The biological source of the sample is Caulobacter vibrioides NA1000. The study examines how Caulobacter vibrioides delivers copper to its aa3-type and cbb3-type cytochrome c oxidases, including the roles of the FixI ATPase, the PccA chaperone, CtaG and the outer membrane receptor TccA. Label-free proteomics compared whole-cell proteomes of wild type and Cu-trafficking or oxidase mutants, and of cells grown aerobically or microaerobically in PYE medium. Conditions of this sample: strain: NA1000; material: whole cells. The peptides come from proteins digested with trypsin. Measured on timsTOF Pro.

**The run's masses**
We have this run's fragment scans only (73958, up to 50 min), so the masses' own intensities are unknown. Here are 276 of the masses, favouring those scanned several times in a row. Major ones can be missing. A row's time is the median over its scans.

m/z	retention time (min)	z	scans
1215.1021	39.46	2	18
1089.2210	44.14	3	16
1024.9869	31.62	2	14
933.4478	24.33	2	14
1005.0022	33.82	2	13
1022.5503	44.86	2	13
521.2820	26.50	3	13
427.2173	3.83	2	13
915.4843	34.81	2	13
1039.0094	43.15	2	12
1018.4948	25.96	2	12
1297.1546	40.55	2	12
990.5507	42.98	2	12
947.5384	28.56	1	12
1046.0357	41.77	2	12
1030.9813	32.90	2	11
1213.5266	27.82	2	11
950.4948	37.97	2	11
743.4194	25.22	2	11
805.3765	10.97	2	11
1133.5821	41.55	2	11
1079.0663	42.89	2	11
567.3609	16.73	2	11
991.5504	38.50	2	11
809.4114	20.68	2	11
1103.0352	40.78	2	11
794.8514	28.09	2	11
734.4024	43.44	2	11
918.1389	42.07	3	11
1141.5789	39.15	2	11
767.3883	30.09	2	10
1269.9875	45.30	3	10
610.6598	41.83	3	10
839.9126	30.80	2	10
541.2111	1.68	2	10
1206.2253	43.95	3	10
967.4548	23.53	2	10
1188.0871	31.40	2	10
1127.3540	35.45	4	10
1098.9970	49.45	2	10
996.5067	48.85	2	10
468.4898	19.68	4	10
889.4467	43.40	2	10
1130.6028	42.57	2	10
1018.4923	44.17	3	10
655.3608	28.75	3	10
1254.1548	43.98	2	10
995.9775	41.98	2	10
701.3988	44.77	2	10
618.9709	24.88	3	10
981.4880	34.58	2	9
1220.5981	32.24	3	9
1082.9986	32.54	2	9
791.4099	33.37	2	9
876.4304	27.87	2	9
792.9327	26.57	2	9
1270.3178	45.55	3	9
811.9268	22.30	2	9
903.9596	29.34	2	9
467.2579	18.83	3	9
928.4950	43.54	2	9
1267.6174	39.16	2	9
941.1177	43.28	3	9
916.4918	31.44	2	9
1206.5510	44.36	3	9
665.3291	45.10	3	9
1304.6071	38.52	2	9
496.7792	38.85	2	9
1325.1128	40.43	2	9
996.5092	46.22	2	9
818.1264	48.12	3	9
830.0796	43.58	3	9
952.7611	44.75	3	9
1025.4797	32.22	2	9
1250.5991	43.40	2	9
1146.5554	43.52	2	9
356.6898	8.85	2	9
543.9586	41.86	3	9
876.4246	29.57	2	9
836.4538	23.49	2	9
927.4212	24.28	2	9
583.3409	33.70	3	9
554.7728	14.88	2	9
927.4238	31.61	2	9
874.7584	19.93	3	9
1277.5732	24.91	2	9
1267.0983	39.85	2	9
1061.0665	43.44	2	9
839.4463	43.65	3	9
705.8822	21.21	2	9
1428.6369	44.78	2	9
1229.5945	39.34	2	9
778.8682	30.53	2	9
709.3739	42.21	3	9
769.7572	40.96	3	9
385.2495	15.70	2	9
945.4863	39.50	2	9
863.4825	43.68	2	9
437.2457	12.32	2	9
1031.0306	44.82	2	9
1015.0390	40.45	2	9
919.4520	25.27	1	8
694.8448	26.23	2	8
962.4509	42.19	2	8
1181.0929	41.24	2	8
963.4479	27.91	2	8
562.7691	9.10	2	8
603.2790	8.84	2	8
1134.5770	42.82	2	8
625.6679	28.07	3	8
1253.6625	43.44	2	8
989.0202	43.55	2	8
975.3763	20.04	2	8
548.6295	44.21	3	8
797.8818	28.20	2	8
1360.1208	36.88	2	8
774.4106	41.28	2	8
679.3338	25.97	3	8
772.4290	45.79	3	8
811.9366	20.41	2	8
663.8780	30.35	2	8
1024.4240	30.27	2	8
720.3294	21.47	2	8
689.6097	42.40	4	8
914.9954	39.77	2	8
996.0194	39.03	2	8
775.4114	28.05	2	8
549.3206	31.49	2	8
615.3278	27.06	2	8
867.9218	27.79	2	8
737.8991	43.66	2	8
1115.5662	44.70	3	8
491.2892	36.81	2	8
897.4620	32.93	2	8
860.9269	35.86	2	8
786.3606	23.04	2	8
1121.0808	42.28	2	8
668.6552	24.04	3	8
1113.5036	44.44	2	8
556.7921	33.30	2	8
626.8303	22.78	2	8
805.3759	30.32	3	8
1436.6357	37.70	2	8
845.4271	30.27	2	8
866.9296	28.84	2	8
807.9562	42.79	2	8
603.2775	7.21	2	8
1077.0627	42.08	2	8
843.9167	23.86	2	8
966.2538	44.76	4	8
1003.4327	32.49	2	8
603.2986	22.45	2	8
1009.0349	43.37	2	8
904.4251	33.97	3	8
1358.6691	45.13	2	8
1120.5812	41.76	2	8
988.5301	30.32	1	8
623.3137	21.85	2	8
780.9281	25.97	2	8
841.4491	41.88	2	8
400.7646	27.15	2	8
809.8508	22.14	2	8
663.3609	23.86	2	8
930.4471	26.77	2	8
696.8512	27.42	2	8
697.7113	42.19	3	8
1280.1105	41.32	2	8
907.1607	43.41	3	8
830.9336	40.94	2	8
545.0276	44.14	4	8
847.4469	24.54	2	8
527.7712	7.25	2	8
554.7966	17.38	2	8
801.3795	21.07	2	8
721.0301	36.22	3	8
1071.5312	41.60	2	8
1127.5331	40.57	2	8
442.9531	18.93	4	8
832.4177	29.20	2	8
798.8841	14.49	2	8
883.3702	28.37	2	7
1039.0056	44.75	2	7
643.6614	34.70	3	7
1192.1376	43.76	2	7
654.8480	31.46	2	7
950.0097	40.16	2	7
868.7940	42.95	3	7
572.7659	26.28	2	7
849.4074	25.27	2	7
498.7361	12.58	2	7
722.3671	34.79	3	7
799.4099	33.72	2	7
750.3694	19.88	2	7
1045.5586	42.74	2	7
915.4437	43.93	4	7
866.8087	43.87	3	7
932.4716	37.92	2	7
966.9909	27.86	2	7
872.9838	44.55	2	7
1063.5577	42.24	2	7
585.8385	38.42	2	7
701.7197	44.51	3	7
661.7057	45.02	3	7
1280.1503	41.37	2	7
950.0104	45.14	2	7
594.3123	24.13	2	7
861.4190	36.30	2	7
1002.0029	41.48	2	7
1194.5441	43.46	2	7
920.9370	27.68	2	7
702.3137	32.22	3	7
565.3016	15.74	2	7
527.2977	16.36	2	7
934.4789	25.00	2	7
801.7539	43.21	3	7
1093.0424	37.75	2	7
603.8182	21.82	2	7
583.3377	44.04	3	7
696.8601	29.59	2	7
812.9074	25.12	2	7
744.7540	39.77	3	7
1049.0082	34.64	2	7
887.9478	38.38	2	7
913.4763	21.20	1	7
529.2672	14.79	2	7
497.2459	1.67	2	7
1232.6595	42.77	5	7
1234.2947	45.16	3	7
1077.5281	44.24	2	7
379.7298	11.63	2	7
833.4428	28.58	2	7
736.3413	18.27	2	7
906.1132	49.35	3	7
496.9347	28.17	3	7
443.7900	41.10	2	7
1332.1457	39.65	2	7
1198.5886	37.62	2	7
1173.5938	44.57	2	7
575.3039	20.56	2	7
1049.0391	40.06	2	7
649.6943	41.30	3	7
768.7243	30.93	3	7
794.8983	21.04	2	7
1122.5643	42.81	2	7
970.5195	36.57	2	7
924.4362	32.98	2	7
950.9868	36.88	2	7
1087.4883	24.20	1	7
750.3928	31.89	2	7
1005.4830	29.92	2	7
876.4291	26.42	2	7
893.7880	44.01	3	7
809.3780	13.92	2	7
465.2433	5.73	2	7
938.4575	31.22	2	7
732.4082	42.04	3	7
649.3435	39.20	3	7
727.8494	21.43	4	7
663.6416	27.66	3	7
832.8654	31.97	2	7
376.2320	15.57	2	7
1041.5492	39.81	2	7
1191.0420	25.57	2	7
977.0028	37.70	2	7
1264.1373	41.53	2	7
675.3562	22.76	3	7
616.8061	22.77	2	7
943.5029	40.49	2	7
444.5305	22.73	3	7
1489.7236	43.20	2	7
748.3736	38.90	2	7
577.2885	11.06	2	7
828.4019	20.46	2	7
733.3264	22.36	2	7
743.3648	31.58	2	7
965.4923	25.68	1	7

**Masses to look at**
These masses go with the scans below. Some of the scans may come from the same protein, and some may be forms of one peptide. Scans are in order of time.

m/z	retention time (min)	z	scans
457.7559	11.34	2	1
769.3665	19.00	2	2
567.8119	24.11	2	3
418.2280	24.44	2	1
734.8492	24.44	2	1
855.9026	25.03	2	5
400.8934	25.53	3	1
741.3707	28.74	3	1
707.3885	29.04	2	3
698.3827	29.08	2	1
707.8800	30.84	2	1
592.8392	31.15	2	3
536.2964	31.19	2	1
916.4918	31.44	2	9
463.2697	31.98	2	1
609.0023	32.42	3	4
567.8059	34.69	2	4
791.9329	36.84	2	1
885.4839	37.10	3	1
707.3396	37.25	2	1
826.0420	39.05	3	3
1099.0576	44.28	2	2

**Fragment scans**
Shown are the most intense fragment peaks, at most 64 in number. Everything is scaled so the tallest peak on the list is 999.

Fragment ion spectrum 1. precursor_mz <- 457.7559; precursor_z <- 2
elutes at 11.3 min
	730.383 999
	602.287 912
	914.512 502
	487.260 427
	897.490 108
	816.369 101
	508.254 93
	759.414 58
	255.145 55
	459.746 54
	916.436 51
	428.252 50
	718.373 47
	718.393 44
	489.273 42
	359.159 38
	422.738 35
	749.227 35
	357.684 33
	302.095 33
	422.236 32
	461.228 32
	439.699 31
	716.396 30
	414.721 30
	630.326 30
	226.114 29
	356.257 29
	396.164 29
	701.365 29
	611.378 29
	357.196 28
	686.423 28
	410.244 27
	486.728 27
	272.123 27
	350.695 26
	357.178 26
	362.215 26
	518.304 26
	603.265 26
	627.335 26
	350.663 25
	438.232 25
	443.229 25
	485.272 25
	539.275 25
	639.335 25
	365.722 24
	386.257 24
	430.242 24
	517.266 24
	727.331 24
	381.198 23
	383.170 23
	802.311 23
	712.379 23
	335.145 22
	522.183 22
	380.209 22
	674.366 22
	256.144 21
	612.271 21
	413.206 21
Best hit: ALKDGASPR
Confidence: almost certain, 99%
Source protein: Transcriptional regulator, antitoxin protein higA (higA, A0A0H3CCG3)
Labelled peaks: y7 (730.383); y6 (602.287); y5 (487.260); y2-NH3 (255.145); b4 (428.252); y8++ (422.236); b4-H2O (410.244); y7-NH3++ (357.178); b5 (485.272); b6-NH3 (539.275); y4 (430.242); y7-H2O (712.379)

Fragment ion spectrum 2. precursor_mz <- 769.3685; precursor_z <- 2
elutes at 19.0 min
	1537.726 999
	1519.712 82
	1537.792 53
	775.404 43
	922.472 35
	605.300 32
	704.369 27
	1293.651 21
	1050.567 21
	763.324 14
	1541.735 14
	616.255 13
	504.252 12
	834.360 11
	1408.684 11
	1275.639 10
Best hit: EDQDKFAVTSQNR
Confidence: almost certain, 99%
Source protein: Acetyl-CoA acetyltransferase (CCNA_00544, A0A0H3C5Q0)
Labelled peaks: p (1537.726); y7 (775.404); y8 (922.472); y5 (605.300); y6 (704.369); y11 (1293.651); y9 (1050.567); b6 (763.324); b5 (616.255); y4 (504.252); b7 (834.360); y12 (1408.684); y11-H2O (1275.639)

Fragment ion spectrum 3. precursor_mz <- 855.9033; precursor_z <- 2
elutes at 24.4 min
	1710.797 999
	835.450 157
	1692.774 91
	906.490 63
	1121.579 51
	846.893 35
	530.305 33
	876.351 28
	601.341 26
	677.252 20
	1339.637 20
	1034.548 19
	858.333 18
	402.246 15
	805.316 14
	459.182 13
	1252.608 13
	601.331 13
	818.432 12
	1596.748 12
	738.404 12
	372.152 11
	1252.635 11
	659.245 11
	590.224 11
Best hit: GGQESMSQAPHAQNLR
Confidence: almost certain, 99%
Source protein: Acetyl-CoA acetyltransferase (CCNA_00544, A0A0H3C5Q0)
Labelled peaks: p (1710.797); y7 (835.450); y8 (906.490); y10 (1121.579); p-H2O++ (846.893); y4 (530.305); b9 (876.351); y5 (601.341); b7 (677.252); y12 (1339.637); y9 (1034.548); b9-H2O (858.333); y3 (402.246); b8 (805.316); b5 (459.182); y7-NH3 (818.432); y14 (1596.748); y6 (738.404); b4 (372.152); y11 (1252.635); b7-H2O (659.245); b6 (590.224)

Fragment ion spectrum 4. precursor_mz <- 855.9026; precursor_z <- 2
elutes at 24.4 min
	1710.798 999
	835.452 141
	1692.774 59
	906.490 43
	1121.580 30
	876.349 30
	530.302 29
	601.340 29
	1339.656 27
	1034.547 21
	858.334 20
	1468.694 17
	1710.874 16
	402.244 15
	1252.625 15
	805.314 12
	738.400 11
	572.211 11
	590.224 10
The same precursor as scan 3 and at about the same time. Shared peaks include scan 3's y5, y6, y7, y8, y9, y10, y11 and y12.
Best hit: GGQESMSQAPHAQNLR
Confidence: almost certain, 99%
Source protein: Acetyl-CoA acetyltransferase (CCNA_00544, A0A0H3C5Q0)
Labelled peaks: p (1710.798); y7 (835.452); y8 (906.490); y10 (1121.580); b9 (876.349); y4 (530.302); y5 (601.340); y12 (1339.656); y9 (1034.547); b9-H2O (858.334); y13 (1468.694); y3 (402.244); y11 (1252.625); b8 (805.314); y6 (738.400); b6-H2O (572.211); b6 (590.224)

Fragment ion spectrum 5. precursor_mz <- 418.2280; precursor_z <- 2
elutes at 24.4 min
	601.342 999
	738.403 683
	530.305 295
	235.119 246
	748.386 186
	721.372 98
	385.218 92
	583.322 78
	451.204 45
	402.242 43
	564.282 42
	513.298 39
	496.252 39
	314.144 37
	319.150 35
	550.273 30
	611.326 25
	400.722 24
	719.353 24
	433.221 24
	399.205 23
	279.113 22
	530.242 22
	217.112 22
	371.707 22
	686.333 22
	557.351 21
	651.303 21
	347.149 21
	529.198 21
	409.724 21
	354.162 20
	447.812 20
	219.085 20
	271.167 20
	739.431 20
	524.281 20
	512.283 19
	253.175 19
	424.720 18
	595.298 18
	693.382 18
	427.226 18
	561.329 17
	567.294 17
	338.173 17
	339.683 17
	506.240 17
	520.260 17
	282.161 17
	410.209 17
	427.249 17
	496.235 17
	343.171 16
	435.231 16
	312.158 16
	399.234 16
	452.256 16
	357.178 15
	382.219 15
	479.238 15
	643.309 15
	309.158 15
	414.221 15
Relative to scan 4, the neutral mass is about 875.35 Da lighter. The peaks in common include scan 4's y3, y4, y5 and y6.
Best hit: PHAQNLR
Confidence: highly likely, 90%
Source protein: Acetyl-CoA acetyltransferase (CCNA_00544, A0A0H3C5Q0)
Labelled peaks: y5 (601.342); y6 (738.403); y4 (530.305); b2 (235.119); y6-NH3 (721.372); y3-NH3 (385.218); int(HAQN) (451.204); y3 (402.242); int(AQN) (314.144); b5-H2O (530.242); b2-H2O (217.112)

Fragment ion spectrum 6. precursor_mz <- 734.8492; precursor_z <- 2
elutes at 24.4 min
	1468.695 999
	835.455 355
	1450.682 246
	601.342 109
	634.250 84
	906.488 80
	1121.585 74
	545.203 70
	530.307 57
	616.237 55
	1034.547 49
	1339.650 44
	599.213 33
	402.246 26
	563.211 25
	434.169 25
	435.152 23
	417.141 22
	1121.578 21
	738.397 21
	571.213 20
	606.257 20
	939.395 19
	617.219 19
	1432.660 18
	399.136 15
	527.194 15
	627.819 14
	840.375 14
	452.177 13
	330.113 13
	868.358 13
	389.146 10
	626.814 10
Compared with scan 4, this peptide measures about 242.11 Da lighter. The peaks in common include scan 4's y4, y5, y6, y7, y8, y9, y10 and y12. Shifted by that mass: that scan's b8 to 563.211 (b5 here), b9 to 634.250 (b6 here).
Best hit: ESMSQAPHAQNLR
Confidence: almost certain, 99%
Source protein: Acetyl-CoA acetyltransferase (CCNA_00544, A0A0H3C5Q0)
Labelled peaks: p (1468.695); y7 (835.455); y5 (601.342); b6 (634.250); y8 (906.488); b5-H2O (545.203); y4 (530.307); b6-H2O (616.237); y9 (1034.547); y12 (1339.650); y3 (402.246); b5 (563.211); int(SMSQ) (434.169); b4 (435.152); b4-H2O (417.141); y10 (1121.578); y6 (738.397); a6 (606.257); b9 (939.395); b6-NH3 (617.219); b3-H2O (330.113); b8 (868.358); y11++ (626.814)

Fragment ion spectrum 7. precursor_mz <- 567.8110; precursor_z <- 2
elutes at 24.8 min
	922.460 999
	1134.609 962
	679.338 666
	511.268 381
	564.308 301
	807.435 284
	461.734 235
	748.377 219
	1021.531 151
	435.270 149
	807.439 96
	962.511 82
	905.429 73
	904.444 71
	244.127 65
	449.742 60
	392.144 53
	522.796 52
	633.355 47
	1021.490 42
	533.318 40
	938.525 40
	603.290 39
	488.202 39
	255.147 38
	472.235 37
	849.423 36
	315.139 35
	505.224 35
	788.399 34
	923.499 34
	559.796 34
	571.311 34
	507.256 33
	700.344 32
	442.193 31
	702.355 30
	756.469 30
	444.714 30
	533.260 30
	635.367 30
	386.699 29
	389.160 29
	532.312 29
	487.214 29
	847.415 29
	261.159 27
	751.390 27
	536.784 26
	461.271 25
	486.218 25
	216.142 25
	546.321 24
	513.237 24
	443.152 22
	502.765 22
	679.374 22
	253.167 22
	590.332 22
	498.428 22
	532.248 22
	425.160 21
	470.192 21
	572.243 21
Best hit: IVDKDEFIR
Confidence: almost certain, 99%
Source protein: Acetyl-CoA acetyltransferase (CCNA_00544, A0A0H3C5Q0)
Labelled peaks: y7 (922.460); p (1134.609); y5 (679.338); y8++ (511.268); y4 (564.308); y6 (807.435); y7++ (461.734); y8 (1021.531); y3 (435.270); y7-NH3 (905.429); y7-H2O (904.444); int(DK) (244.127); int(DEF) (392.144); b8-NH3++ (472.235); int(DEFI) (505.224); b5 (571.311); b6 (700.344); b7 (847.415); int(FI) (261.159)

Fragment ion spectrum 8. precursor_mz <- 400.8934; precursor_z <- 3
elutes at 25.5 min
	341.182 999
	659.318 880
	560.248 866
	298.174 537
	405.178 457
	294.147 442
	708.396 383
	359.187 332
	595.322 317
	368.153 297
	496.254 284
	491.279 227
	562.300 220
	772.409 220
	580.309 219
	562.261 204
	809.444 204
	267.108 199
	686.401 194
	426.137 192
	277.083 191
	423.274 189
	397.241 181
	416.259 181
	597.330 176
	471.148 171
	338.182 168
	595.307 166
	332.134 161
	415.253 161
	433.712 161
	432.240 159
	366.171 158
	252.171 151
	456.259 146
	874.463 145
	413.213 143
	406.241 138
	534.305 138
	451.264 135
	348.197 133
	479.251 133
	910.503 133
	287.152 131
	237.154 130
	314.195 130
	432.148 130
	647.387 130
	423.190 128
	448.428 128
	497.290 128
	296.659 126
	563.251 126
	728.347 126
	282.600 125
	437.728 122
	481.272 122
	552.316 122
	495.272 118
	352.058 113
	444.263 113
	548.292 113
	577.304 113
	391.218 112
Best hit: ILTTLVHEM(+15.99)K
Confidence: almost certain, 99%
Source protein: Acetyl-CoA acetyltransferase (CCNA_00544, A0A0H3C5Q0)
Labelled peaks: y5 (659.318); y4 (560.248); y3-H2O (405.178); y2 (294.147); y5-CH4SO (595.322); y4-CH4SO (496.254); y6 (772.409); y7-CH4SO (809.444); int(TTLV) (415.253); int(TLVH) (451.264); y8-CH4SO (910.503); y3 (423.190)

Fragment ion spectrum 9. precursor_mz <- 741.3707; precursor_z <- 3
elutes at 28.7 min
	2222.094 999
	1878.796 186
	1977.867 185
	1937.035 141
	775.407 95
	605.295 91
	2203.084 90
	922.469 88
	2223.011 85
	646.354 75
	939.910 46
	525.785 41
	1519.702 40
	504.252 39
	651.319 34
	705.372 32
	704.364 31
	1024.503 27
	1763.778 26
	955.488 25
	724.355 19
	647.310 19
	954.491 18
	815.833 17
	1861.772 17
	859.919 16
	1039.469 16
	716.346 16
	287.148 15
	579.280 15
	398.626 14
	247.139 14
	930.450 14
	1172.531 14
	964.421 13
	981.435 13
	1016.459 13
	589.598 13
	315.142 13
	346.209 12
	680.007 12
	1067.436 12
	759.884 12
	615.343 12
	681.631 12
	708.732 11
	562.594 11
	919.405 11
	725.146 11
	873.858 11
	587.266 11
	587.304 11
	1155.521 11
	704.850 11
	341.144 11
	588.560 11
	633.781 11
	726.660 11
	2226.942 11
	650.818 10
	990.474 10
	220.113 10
Compared with scan 2, the neutral mass is about 684.37 Da heavier. Shared peaks include that scan's y4, y5, y6, y7 and y8.
Best hit: WQITREDQDKFAVTSQNR
Confidence: almost certain, 99%
Source protein: Acetyl-CoA acetyltransferase (CCNA_00544, A0A0H3C5Q0)
Labelled peaks: p (2222.094); y7 (775.407); y5 (605.295); y8 (922.469); y9++ (525.785); y13-H2O (1519.702); y4 (504.252); y6 (704.364); b17++ (1024.503); b11++ (724.355); y16++ (954.491); b14++ (859.919); a2 (287.148); b9 (1172.531); b2 (315.142); b12++ (759.884); b9-NH3 (1155.521); y12++ (704.850); b10++ (650.818)

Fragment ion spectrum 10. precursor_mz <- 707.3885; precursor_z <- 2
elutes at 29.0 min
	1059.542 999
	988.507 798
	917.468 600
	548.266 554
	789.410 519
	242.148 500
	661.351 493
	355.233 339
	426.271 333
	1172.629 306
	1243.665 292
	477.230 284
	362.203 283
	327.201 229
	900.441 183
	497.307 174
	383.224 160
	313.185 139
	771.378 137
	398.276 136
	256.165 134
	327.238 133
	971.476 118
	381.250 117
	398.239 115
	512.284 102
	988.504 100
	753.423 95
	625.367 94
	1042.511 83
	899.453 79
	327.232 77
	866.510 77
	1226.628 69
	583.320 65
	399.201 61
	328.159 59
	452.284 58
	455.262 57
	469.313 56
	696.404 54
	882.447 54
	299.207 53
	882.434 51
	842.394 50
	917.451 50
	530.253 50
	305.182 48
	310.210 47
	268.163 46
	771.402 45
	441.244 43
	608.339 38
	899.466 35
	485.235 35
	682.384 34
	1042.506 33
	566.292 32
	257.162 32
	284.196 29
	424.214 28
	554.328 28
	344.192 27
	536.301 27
Best hit: AVALAAQQIADGSAK
Confidence: almost certain, 99%
Source protein: Acetyl-CoA acetyltransferase (CCNA_00544, A0A0H3C5Q0)
Labelled peaks: y11 (1059.542); y10 (988.507); y9 (917.468); y6 (548.266); y8 (789.410); b3 (242.148); y7 (661.351); b4 (355.233); b5 (426.271); y12 (1172.629); y13 (1243.665); y5 (477.230); y4 (362.203); int(ALAA) (327.201); y9-NH3 (900.441); b6 (497.307); int(QIA) (313.185); a5 (398.276); int(ALA) (256.165); a4 (327.238); y10-NH3 (971.476); b8 (753.423); b7 (625.367); y11-NH3 (1042.511); y9-H2O (899.453); b9 (866.510); y13-NH3 (1226.628); int(AAQQ) (399.201); int(AQQ) (328.159); a6 (469.313); y6-H2O (530.253); y3 (305.182); y8-H2O (771.402); int(AQQI) (441.244); b7-NH3 (608.339); int(VAL) (284.196); y4-H2O (344.192)

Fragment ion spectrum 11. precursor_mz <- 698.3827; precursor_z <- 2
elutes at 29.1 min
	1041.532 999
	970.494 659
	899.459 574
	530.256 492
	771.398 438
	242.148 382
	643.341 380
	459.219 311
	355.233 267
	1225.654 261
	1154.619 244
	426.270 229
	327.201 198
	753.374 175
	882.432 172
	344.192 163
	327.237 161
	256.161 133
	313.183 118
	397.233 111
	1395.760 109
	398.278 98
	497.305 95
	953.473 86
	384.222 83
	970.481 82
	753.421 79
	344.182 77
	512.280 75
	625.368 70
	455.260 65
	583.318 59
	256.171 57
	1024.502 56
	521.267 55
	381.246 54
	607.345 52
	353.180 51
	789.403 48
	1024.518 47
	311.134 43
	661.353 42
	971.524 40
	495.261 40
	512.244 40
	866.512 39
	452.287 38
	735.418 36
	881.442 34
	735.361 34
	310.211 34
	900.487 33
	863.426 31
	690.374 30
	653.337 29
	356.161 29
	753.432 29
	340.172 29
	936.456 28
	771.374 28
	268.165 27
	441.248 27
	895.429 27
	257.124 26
Relative to scan 10, this peptide measures about 18.01 Da lighter. The peaks in common include that scan's b3, b4, b5, b6, b7, b8 and b9. Shifted by that mass: scan 10's y4 to 344.192, y5 to 459.219, y6 to 530.256, y7 to 643.341, y8 to 771.398.
Best hit: AVALAAQQIADGS(-18.01)AK
Confidence: highly likely, 85%
Source protein: Acetyl-CoA acetyltransferase (CCNA_00544, A0A0H3C5Q0)
Labelled peaks: y11 (1041.532); y10 (970.494); y9 (899.459); y6 (530.256); y8 (771.398); b3 (242.148); y7 (643.341); y5 (459.219); b4 (355.233); y13 (1225.654); y12 (1154.619); b5 (426.270); int(ALAA) (327.201); y9-NH3 (882.432); y4 (344.192); a4 (327.237); p (1395.760); a5 (398.278); b6 (497.305); y10-NH3 (953.473); int(LAAQ) (384.222); b8 (753.421); b7 (625.368); y11-NH3 (1024.502); y11++ (521.267); y6-H2O (512.244); b9 (866.512); b8-H2O (735.418); y9-H2O (881.442); int(AQQI) (441.248); int(QQ) (257.124)

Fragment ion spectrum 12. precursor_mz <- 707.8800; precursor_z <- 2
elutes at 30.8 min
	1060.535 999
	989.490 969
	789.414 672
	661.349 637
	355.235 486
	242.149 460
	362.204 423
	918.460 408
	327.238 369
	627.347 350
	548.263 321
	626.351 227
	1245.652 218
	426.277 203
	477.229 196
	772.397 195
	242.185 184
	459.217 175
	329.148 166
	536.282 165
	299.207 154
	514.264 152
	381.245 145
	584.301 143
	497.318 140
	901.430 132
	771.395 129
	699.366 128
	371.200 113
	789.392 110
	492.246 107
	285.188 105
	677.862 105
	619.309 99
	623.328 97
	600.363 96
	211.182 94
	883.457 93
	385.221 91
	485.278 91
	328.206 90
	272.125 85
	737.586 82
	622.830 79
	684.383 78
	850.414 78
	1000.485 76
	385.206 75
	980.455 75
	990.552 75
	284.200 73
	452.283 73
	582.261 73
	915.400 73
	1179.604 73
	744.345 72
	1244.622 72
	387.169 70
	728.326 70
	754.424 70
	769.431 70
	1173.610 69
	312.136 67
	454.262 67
Against scan 10, this peptide measures about 0.98 Da heavier. The peaks in common include scan 10's b4, b5, b6, y4, y5, y6, y7 and y8. Shifted by that mass: scan 10's b7 to 626.351, y9 to 918.460, y10 to 989.490, y11 to 1060.535, y12 to 1173.610.
Best hit: AVALAAQ(+0.98)QIADGSAK
Confidence: almost certain, 99%
Source protein: Acetyl-CoA acetyltransferase (CCNA_00544, A0A0H3C5Q0)
Labelled peaks: y11 (1060.535); y10 (989.490); y8 (789.414); y7 (661.349); b4 (355.235); b3 (242.149); y4 (362.204); y9 (918.460); a4 (327.238); y6 (548.263); b7 (626.351); b5 (426.277); y5 (477.229); y8-NH3 (772.397); y5-H2O (459.217); int(AQ(+0.98)Q) (329.148); b6 (497.318); y9-NH3 (901.430); y8-H2O (771.395); p-NH3++ (699.366); y13++ isotope (623.328); int(AAQ(+0.98)) (272.125); y13++ (622.830); int(LAAQ(+0.98)) (385.206); int(VAL) (284.200); b13-H2O (1179.604); b8 (754.424); y12 (1173.610)

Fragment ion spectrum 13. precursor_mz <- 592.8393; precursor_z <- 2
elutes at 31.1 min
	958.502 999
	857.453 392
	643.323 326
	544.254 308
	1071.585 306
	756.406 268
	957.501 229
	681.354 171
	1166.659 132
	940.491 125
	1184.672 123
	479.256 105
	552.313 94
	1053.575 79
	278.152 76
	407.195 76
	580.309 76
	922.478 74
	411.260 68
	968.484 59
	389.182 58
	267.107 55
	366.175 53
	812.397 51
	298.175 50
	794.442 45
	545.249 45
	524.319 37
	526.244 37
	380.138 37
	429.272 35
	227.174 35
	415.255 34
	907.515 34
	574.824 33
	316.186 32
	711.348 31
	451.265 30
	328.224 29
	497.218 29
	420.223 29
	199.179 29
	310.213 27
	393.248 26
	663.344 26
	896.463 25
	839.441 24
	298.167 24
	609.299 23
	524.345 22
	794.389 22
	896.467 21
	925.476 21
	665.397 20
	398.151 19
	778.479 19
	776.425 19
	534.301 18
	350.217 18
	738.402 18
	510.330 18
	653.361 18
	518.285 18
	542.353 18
Against scan 8, this peptide measures about 15.99 Da lighter. Shifted by that mass: scan 8's y2 to 278.152, y3 to 407.195, y4 to 544.254, y5 to 643.323, y6 to 756.406.
Best hit: ILTTLVHEMK
Confidence: almost certain, 99%
Source protein: Acetyl-CoA acetyltransferase (CCNA_00544, A0A0H3C5Q0)
Labelled peaks: y8 (958.502); y7 (857.453); y5 (643.323); y4 (544.254); y9 (1071.585); y6 (756.406); y8-H2O (940.491); p (1184.672); y9-H2O (1053.575); y2 (278.152); y3 (407.195); b4-H2O (411.260); y3-H2O (389.182); int(HE) (267.107); int(VHE) (366.175); int(LTT-H2O) (298.175); y4-H2O (526.244); int(HEM-H2O) (380.138); b4 (429.272); b2 (227.174); int(TTLV) (415.255); b8 (907.515); int(LTT) (316.186); int(TLVH) (451.265); b3 (328.224); int(VHEM) (497.218); y7-H2O++ (420.223); a2 (199.179); b3-H2O (310.213); y7-H2O (839.441); b5-H2O (524.345); int(HEM) (398.151); b7 (778.479); int(LVH) (350.217); y6-H2O (738.402); b5 (542.353)

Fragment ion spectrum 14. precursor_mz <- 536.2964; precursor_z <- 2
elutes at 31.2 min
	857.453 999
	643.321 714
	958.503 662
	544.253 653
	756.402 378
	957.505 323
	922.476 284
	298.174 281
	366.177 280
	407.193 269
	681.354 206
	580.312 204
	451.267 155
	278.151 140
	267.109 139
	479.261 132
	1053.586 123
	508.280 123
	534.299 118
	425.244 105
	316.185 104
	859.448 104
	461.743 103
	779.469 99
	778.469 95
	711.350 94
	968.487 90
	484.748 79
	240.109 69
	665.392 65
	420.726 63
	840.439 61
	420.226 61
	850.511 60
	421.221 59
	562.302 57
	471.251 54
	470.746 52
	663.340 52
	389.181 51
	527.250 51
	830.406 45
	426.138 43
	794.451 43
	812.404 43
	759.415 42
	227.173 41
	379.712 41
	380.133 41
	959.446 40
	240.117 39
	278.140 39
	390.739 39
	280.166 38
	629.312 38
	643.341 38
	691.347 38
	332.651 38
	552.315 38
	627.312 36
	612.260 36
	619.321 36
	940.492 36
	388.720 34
Against scan 13, the neutral mass is about 113.09 Da lighter. The peaks in common include that scan's y2, y3, y4, y5, y6, y7 and y8. Moved by the same mass: scan 13's b4 to 316.185 (b3 here), b7 to 665.392 (b6 here).
Best hit: LTTLVHEMK
Confidence: almost certain, 99%
Source protein: Acetyl-CoA acetyltransferase (CCNA_00544, A0A0H3C5Q0)
Labelled peaks: y7 (857.453); y5 (643.321); y8 (958.503); y4 (544.253); y6 (756.402); b3-H2O (298.174); int(VHE) (366.177); y3 (407.193); int(TLVH) (451.267); y2 (278.151); int(HE) (267.109); int(LVHE) (479.261); b3 (316.185); b6 (665.392); y7-H2O++ isotope (420.726); y7-NH3 (840.439); y7-H2O++ (420.226); y8-H2O++ isotope (471.251); y8-H2O++ (470.746); y3-H2O (389.181); b7 (794.451); y8-H2O (940.492); b7-H2O++ (388.720)

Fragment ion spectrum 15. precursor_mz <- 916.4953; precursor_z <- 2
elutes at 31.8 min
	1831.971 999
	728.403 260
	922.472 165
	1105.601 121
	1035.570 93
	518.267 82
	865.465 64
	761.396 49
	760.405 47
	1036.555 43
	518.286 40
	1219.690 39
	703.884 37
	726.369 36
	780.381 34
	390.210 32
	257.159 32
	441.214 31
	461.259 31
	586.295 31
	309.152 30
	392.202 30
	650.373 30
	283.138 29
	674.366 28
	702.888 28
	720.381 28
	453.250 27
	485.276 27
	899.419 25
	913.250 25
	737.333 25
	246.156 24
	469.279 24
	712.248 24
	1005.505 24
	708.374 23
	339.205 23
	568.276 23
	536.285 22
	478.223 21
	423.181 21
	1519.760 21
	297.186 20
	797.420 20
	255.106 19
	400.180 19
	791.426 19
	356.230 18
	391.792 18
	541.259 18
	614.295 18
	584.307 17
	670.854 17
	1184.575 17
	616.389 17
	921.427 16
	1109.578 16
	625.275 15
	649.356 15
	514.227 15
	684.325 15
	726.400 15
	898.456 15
Best hit: VNVN(+0.98)GGAIAIGHPIGASGAR
Confidence: almost certain, 98%
Source protein: Acetyl-CoA acetyltransferase (CCNA_00544, A0A0H3C5Q0)
Labelled peaks: p (1831.971); y8 (728.403); y10 (922.472); y11 (1035.570); y6 (518.267); y9 (865.465); y17++ (760.405); y11++ (518.286); y13 (1219.690); b8 (726.369); b9-NH3 (780.381); y4 (390.210); y15++ (674.366); y16++ (702.888); y2 (246.156); b8-H2O (708.374); int(PIGA) (339.205); b9 (797.420); b14-NH3++ (649.356)

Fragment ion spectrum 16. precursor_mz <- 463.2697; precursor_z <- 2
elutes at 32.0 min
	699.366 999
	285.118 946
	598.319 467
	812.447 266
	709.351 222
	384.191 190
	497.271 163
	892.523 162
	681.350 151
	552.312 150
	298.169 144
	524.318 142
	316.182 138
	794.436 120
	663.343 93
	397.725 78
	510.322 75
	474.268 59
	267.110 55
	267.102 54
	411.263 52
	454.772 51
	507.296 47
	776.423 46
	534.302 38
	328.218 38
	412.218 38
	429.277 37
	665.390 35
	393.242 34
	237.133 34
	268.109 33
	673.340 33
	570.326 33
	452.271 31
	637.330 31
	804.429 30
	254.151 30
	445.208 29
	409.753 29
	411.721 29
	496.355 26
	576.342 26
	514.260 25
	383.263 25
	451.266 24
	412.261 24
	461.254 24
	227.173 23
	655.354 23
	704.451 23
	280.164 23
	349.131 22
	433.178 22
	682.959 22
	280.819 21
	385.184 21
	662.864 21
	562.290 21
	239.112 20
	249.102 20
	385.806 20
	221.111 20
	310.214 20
Compared with scan 13, this peptide measures about 259.14 Da lighter. Shared peaks include that scan's b2, b3 and b4. Shifted by that mass: scan 13's y4 to 285.118 (y2 here), y5 to 384.191 (y3 here), y6 to 497.271 (y4 here), y7 to 598.319 (y5 here), y8 to 699.366 (y6 here).
Best hit: ILTTLVHE
Confidence: almost certain, 99%
Source protein: Acetyl-CoA acetyltransferase (CCNA_00544, A0A0H3C5Q0)
Labelled peaks: y6 (699.366); y2 (285.118); y5 (598.319); y7 (812.447); y3 (384.191); y4 (497.271); y6-H2O (681.350); y7-H2O (794.436); y7-H2O++ (397.725); y2-H2O (267.110); b4-H2O (411.263); b3 (328.218); b4 (429.277); int(VH) (237.133); int(TLVH) (451.266); b2 (227.173); b3-H2O (310.214)

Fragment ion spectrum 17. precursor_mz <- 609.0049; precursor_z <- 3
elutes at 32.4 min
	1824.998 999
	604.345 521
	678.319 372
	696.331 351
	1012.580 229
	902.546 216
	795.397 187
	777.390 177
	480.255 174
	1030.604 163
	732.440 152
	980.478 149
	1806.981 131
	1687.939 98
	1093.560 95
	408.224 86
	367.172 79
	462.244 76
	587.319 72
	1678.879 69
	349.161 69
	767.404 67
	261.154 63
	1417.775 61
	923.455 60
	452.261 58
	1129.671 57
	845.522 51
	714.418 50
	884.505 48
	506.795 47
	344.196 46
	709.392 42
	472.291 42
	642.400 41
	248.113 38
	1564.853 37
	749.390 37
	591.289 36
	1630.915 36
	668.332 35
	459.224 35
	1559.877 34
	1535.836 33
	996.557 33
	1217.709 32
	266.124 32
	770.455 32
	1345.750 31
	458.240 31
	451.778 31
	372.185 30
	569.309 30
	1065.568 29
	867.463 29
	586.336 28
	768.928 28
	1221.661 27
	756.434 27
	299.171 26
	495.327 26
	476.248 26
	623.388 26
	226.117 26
Best hit: HGATIESVQGLKPVFNK
Confidence: almost certain, 99%
Source protein: Acetyl-CoA acetyltransferase (CCNA_00544, A0A0H3C5Q0)
Labelled peaks: p (1824.998); y5 (604.345); b7-H2O (678.319); b7 (696.331); y8 (902.546); b8 (795.397); b8-H2O (777.390); b5 (480.255); y9 (1030.604); y6 (732.440); b10 (980.478); y16 (1687.939); b11 (1093.560); y3 (408.224); b4 (367.172); b5-H2O (462.244); y5-NH3 (587.319); b16 (1678.879); b4-H2O (349.161); a8 (767.404); y2 (261.154); b14 (1417.775); b9 (923.455); a5 (452.261); y10 (1129.671); y7 (845.522); int(PVF) (344.196); b14++ (709.392); int(KPVF) (472.291); b3-H2O (248.113); b15 (1564.853); b6-H2O (591.289); y15 (1630.915); a7 (668.332); y14 (1559.877); b3 (266.124); y12 (1345.750); int(PVFN) (458.240); y8++ (451.778); int(SVQG) (372.185); a11 (1065.568); b12 (1221.661); int(QGL) (299.171)

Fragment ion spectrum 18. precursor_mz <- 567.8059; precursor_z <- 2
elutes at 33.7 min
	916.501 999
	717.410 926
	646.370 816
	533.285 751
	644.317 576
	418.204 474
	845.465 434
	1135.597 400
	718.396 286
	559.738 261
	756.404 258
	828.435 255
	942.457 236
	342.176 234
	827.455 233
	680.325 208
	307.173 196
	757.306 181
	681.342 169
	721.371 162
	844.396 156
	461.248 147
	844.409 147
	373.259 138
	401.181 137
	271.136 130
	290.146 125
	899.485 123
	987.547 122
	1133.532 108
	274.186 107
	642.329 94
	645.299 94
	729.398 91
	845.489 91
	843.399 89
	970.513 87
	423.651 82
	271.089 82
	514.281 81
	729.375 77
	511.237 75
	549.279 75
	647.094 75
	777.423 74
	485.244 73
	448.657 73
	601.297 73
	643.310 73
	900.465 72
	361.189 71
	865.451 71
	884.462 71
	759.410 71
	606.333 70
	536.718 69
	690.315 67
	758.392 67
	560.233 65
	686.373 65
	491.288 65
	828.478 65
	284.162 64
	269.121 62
Best hit: FAAQALC(+57.02)VVR
Confidence: almost certain, 99%
Source protein: Acetyl-CoA acetyltransferase (CCNA_00544, A0A0H3C5Q0)
Labelled peaks: y8 (916.501); y6 (717.410); y5 (646.370); y4 (533.285); b4 (418.204); y7 (845.465); y7-NH3 (828.435); int(AAQA) (342.176); b8-NH3 (844.396); y3 (373.259); b4-NH3 (401.181); b3 (290.146); y8-NH3 (899.485); y9 (987.547); y2 (274.186); y9-NH3 (970.513)

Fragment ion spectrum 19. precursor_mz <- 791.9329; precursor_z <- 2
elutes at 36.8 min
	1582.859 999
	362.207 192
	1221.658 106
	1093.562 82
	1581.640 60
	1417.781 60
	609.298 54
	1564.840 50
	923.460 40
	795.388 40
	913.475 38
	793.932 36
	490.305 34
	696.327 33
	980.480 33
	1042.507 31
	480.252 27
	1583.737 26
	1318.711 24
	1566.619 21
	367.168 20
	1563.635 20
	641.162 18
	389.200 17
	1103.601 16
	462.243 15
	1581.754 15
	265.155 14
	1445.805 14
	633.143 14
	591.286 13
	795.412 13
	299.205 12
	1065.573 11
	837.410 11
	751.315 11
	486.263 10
Against scan 17, the neutral mass is about 242.14 Da lighter. Recurring here: that scan's b4, b5, b7, b9, b10, b11, b12 and b14. Shifted by that mass: that scan's y5 to 362.207 (y3 here), y6 to 490.305 (y4 here), y12 to 1103.601 (y10 here), y16 to 1445.805 (y14 here).
Best hit: HGATIESVQGLKPVF
Confidence: almost certain, 99%
Source protein: Acetyl-CoA acetyltransferase (CCNA_00544, A0A0H3C5Q0)
Labelled peaks: p (1582.859); y3 (362.207); b12 (1221.658); b11 (1093.562); b14 (1417.781); b6 (609.298); b9 (923.460); y4 (490.305); b7 (696.327); b10 (980.480); b5 (480.252); b13 (1318.711); b4 (367.168); b8-H2O++ (389.200); y10 (1103.601); b5-H2O (462.243); y2 (265.155); y14 (1445.805); b6-H2O (591.286); int(GLK) (299.205); a11 (1065.573)

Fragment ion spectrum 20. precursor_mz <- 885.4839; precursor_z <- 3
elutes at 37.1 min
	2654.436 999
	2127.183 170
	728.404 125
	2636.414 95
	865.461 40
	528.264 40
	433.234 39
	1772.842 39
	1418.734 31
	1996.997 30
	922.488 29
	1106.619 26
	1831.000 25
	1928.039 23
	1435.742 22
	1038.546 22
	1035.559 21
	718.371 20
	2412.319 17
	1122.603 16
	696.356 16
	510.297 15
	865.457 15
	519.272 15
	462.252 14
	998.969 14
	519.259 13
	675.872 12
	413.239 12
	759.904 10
Relative to scan 15, this peptide measures about 822.45 Da heavier. Shared peaks include that scan's y8, y9, y10 and y11.
Best hit: ELGLDPAKVNVNGGAIAIGHPIGASGAR
Confidence: highly likely, 90%
Source protein: Acetyl-CoA acetyltransferase (CCNA_00544, A0A0H3C5Q0)
Labelled peaks: p (2654.436); y23 (2127.183); y8 (728.404); y9 (865.461); b5 (528.264); y9++ (433.234); b15-NH3 (1418.734); y10 (922.488); y12 (1106.619); y20 (1831.000); b15 (1435.742); y11 (1035.559); b15++ (718.371); y26 (2412.319); b7 (696.356); b4 (413.239); y17++ (759.904)

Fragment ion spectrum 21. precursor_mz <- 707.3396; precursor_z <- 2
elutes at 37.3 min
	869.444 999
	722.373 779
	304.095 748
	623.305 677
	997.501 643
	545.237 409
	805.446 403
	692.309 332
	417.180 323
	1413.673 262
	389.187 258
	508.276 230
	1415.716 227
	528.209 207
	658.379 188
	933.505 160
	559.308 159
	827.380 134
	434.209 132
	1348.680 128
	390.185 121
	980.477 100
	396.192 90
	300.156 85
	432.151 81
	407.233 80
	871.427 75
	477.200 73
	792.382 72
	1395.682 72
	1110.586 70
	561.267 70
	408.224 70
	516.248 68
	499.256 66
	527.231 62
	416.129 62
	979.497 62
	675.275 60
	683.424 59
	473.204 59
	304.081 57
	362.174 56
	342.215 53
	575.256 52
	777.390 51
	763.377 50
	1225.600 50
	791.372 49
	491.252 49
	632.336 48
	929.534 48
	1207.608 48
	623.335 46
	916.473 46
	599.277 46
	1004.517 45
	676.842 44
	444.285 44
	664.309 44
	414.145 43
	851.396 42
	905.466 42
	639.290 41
Best hit: MGDLQFVDTM(+15.99)IK
Confidence: almost certain, 99%
Source protein: Acetyl-CoA acetyltransferase (CCNA_00544, A0A0H3C5Q0)
Labelled peaks: y7 (869.444); y6 (722.373); b3 (304.095); y5 (623.305); y8 (997.501); b5 (545.237); y7-CH4SO (805.446); b6 (692.309); b4 (417.180); p (1413.673); a4 (389.187); y4 (508.276); b5-NH3 (528.209); y6-CH4SO (658.379); y8-CH4SO (933.505); y5-CH4SO (559.308); y8-NH3 (980.477); y3 (407.233); int(DTM(+15.99)I) (477.200); y9 (1110.586); y8++ (499.256); b5-H2O (527.231); y8-H2O (979.497); b6-NH3 (675.275); int(TM(+15.99)I) (362.174); a7 (763.377); y10 (1225.600); b7 (791.372); y4-NH3 (491.252); y10-H2O (1207.608); a6 (664.309)

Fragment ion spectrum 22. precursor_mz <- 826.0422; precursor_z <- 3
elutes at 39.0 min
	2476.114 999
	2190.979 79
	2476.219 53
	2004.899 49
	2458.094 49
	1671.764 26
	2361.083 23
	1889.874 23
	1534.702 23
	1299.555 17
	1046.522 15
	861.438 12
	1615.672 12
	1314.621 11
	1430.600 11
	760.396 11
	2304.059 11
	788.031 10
Best hit: DGLWDAFHGYHMGQTAENIASR
Confidence: almost certain, 99%
Source protein: Acetyl-CoA acetyltransferase (CCNA_00544, A0A0H3C5Q0)
Labelled peaks: p (2476.114); y19 (2190.979); y18 (2004.899); y15 (1671.764); y21 (2361.083); y17 (1889.874); y14 (1534.702); b11 (1299.555); y10 (1046.522); y8 (861.438); b14 (1615.672); y12 (1314.621); b12 (1430.600); y7 (760.396); y20 (2304.059)

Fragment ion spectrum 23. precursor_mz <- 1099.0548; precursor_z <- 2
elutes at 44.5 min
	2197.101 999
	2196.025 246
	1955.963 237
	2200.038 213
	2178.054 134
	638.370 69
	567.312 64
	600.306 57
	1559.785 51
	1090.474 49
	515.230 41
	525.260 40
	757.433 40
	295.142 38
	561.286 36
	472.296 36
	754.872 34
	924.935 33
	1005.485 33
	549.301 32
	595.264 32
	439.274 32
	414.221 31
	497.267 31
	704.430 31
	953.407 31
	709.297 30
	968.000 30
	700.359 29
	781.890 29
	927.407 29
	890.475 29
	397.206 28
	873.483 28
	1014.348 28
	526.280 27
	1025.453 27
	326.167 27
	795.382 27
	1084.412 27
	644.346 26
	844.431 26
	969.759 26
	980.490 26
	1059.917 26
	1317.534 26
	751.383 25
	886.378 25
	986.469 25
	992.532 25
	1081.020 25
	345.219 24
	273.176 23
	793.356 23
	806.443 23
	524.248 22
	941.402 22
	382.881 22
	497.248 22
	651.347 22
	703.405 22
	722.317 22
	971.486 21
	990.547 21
Best hit: AGIPVEAPAWSLN(+0.98)QLC(+57.02)GSGLR
Confidence: less likely, 35%
Other contenders: AGIPVEAPAWSLNQ(+0.98)LC(+57.02)GSGLR (less likely, 25%)
Too few site-determining ions to place the modification firmly.
Source protein: Acetyl-CoA acetyltransferase (CCNA_00544, A0A0H3C5Q0), if the peptide is right
Labelled peaks (best match): p (2197.101); y18 (1955.963); b6 (567.312); y14 (1559.785); y9 (1005.485); b6-H2O (549.301); b10 (992.532); y3 (345.219); b9 (806.443)

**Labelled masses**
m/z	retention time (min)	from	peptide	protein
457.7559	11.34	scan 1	ALKDGASPR	higA
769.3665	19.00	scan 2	EDQDKFAVTSQNR	Acetyl-CoA acetyltransferase (A0A0H3C5Q0)
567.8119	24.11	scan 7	IVDKDEFIR	Acetyl-CoA acetyltransferase (A0A0H3C5Q0)
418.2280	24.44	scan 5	PHAQNLR	Acetyl-CoA acetyltransferase (A0A0H3C5Q0)
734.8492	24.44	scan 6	ESMSQAPHAQNLR	Acetyl-CoA acetyltransferase (A0A0H3C5Q0)
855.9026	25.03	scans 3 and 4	GGQESMSQAPHAQNLR	Acetyl-CoA acetyltransferase (A0A0H3C5Q0)
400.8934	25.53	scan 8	ILTTLVHEM(+15.99)K	Acetyl-CoA acetyltransferase (A0A0H3C5Q0)
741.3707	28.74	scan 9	WQITREDQDKFAVTSQNR	Acetyl-CoA acetyltransferase (A0A0H3C5Q0)
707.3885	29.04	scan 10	AVALAAQQIADGSAK	Acetyl-CoA acetyltransferase (A0A0H3C5Q0)
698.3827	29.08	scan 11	AVALAAQQIADGS(-18.01)AK	Acetyl-CoA acetyltransferase (A0A0H3C5Q0)
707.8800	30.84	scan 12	AVALAAQ(+0.98)QIADGSAK	Acetyl-CoA acetyltransferase (A0A0H3C5Q0)
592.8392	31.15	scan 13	ILTTLVHEMK	Acetyl-CoA acetyltransferase (A0A0H3C5Q0)
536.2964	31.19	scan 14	LTTLVHEMK	Acetyl-CoA acetyltransferase (A0A0H3C5Q0)
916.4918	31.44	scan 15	VNVN(+0.98)GGAIAIGHPIGASGAR	Acetyl-CoA acetyltransferase (A0A0H3C5Q0)
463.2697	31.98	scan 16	ILTTLVHE	Acetyl-CoA acetyltransferase (A0A0H3C5Q0)
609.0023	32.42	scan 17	HGATIESVQGLKPVFNK	Acetyl-CoA acetyltransferase (A0A0H3C5Q0)
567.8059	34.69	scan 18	FAAQALC(+57.02)VVR	Acetyl-CoA acetyltransferase (A0A0H3C5Q0)
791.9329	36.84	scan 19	HGATIESVQGLKPVF	Acetyl-CoA acetyltransferase (A0A0H3C5Q0)
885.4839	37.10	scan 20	ELGLDPAKVNVNGGAIAIGHPIGASGAR	Acetyl-CoA acetyltransferase (A0A0H3C5Q0)
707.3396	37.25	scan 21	MGDLQFVDTM(+15.99)IK	Acetyl-CoA acetyltransferase (A0A0H3C5Q0)
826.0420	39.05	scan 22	DGLWDAFHGYHMGQTAENIASR	Acetyl-CoA acetyltransferase (A0A0H3C5Q0)
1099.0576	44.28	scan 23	AGIPVEAPAWSLN(+0.98)QLC(+57.02)GSGLR (only a guess)	Acetyl-CoA acetyltransferase (A0A0H3C5Q0), if the peptide is right

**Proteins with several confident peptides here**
- Scans 2, 3, 4, 5, 6, 7, 8, 9, 10, 11, 12, 13, 14, 15, 16, 17, 18, 19, 20, 21 and 22: 17 peptides of Acetyl-CoA acetyltransferase (CCNA_00544, A0A0H3C5Q0). These scans cover residues 94-108, 113-128, 133-184, 211-236 and 318-365 of its 391 residues. Scan 23 may belong here too.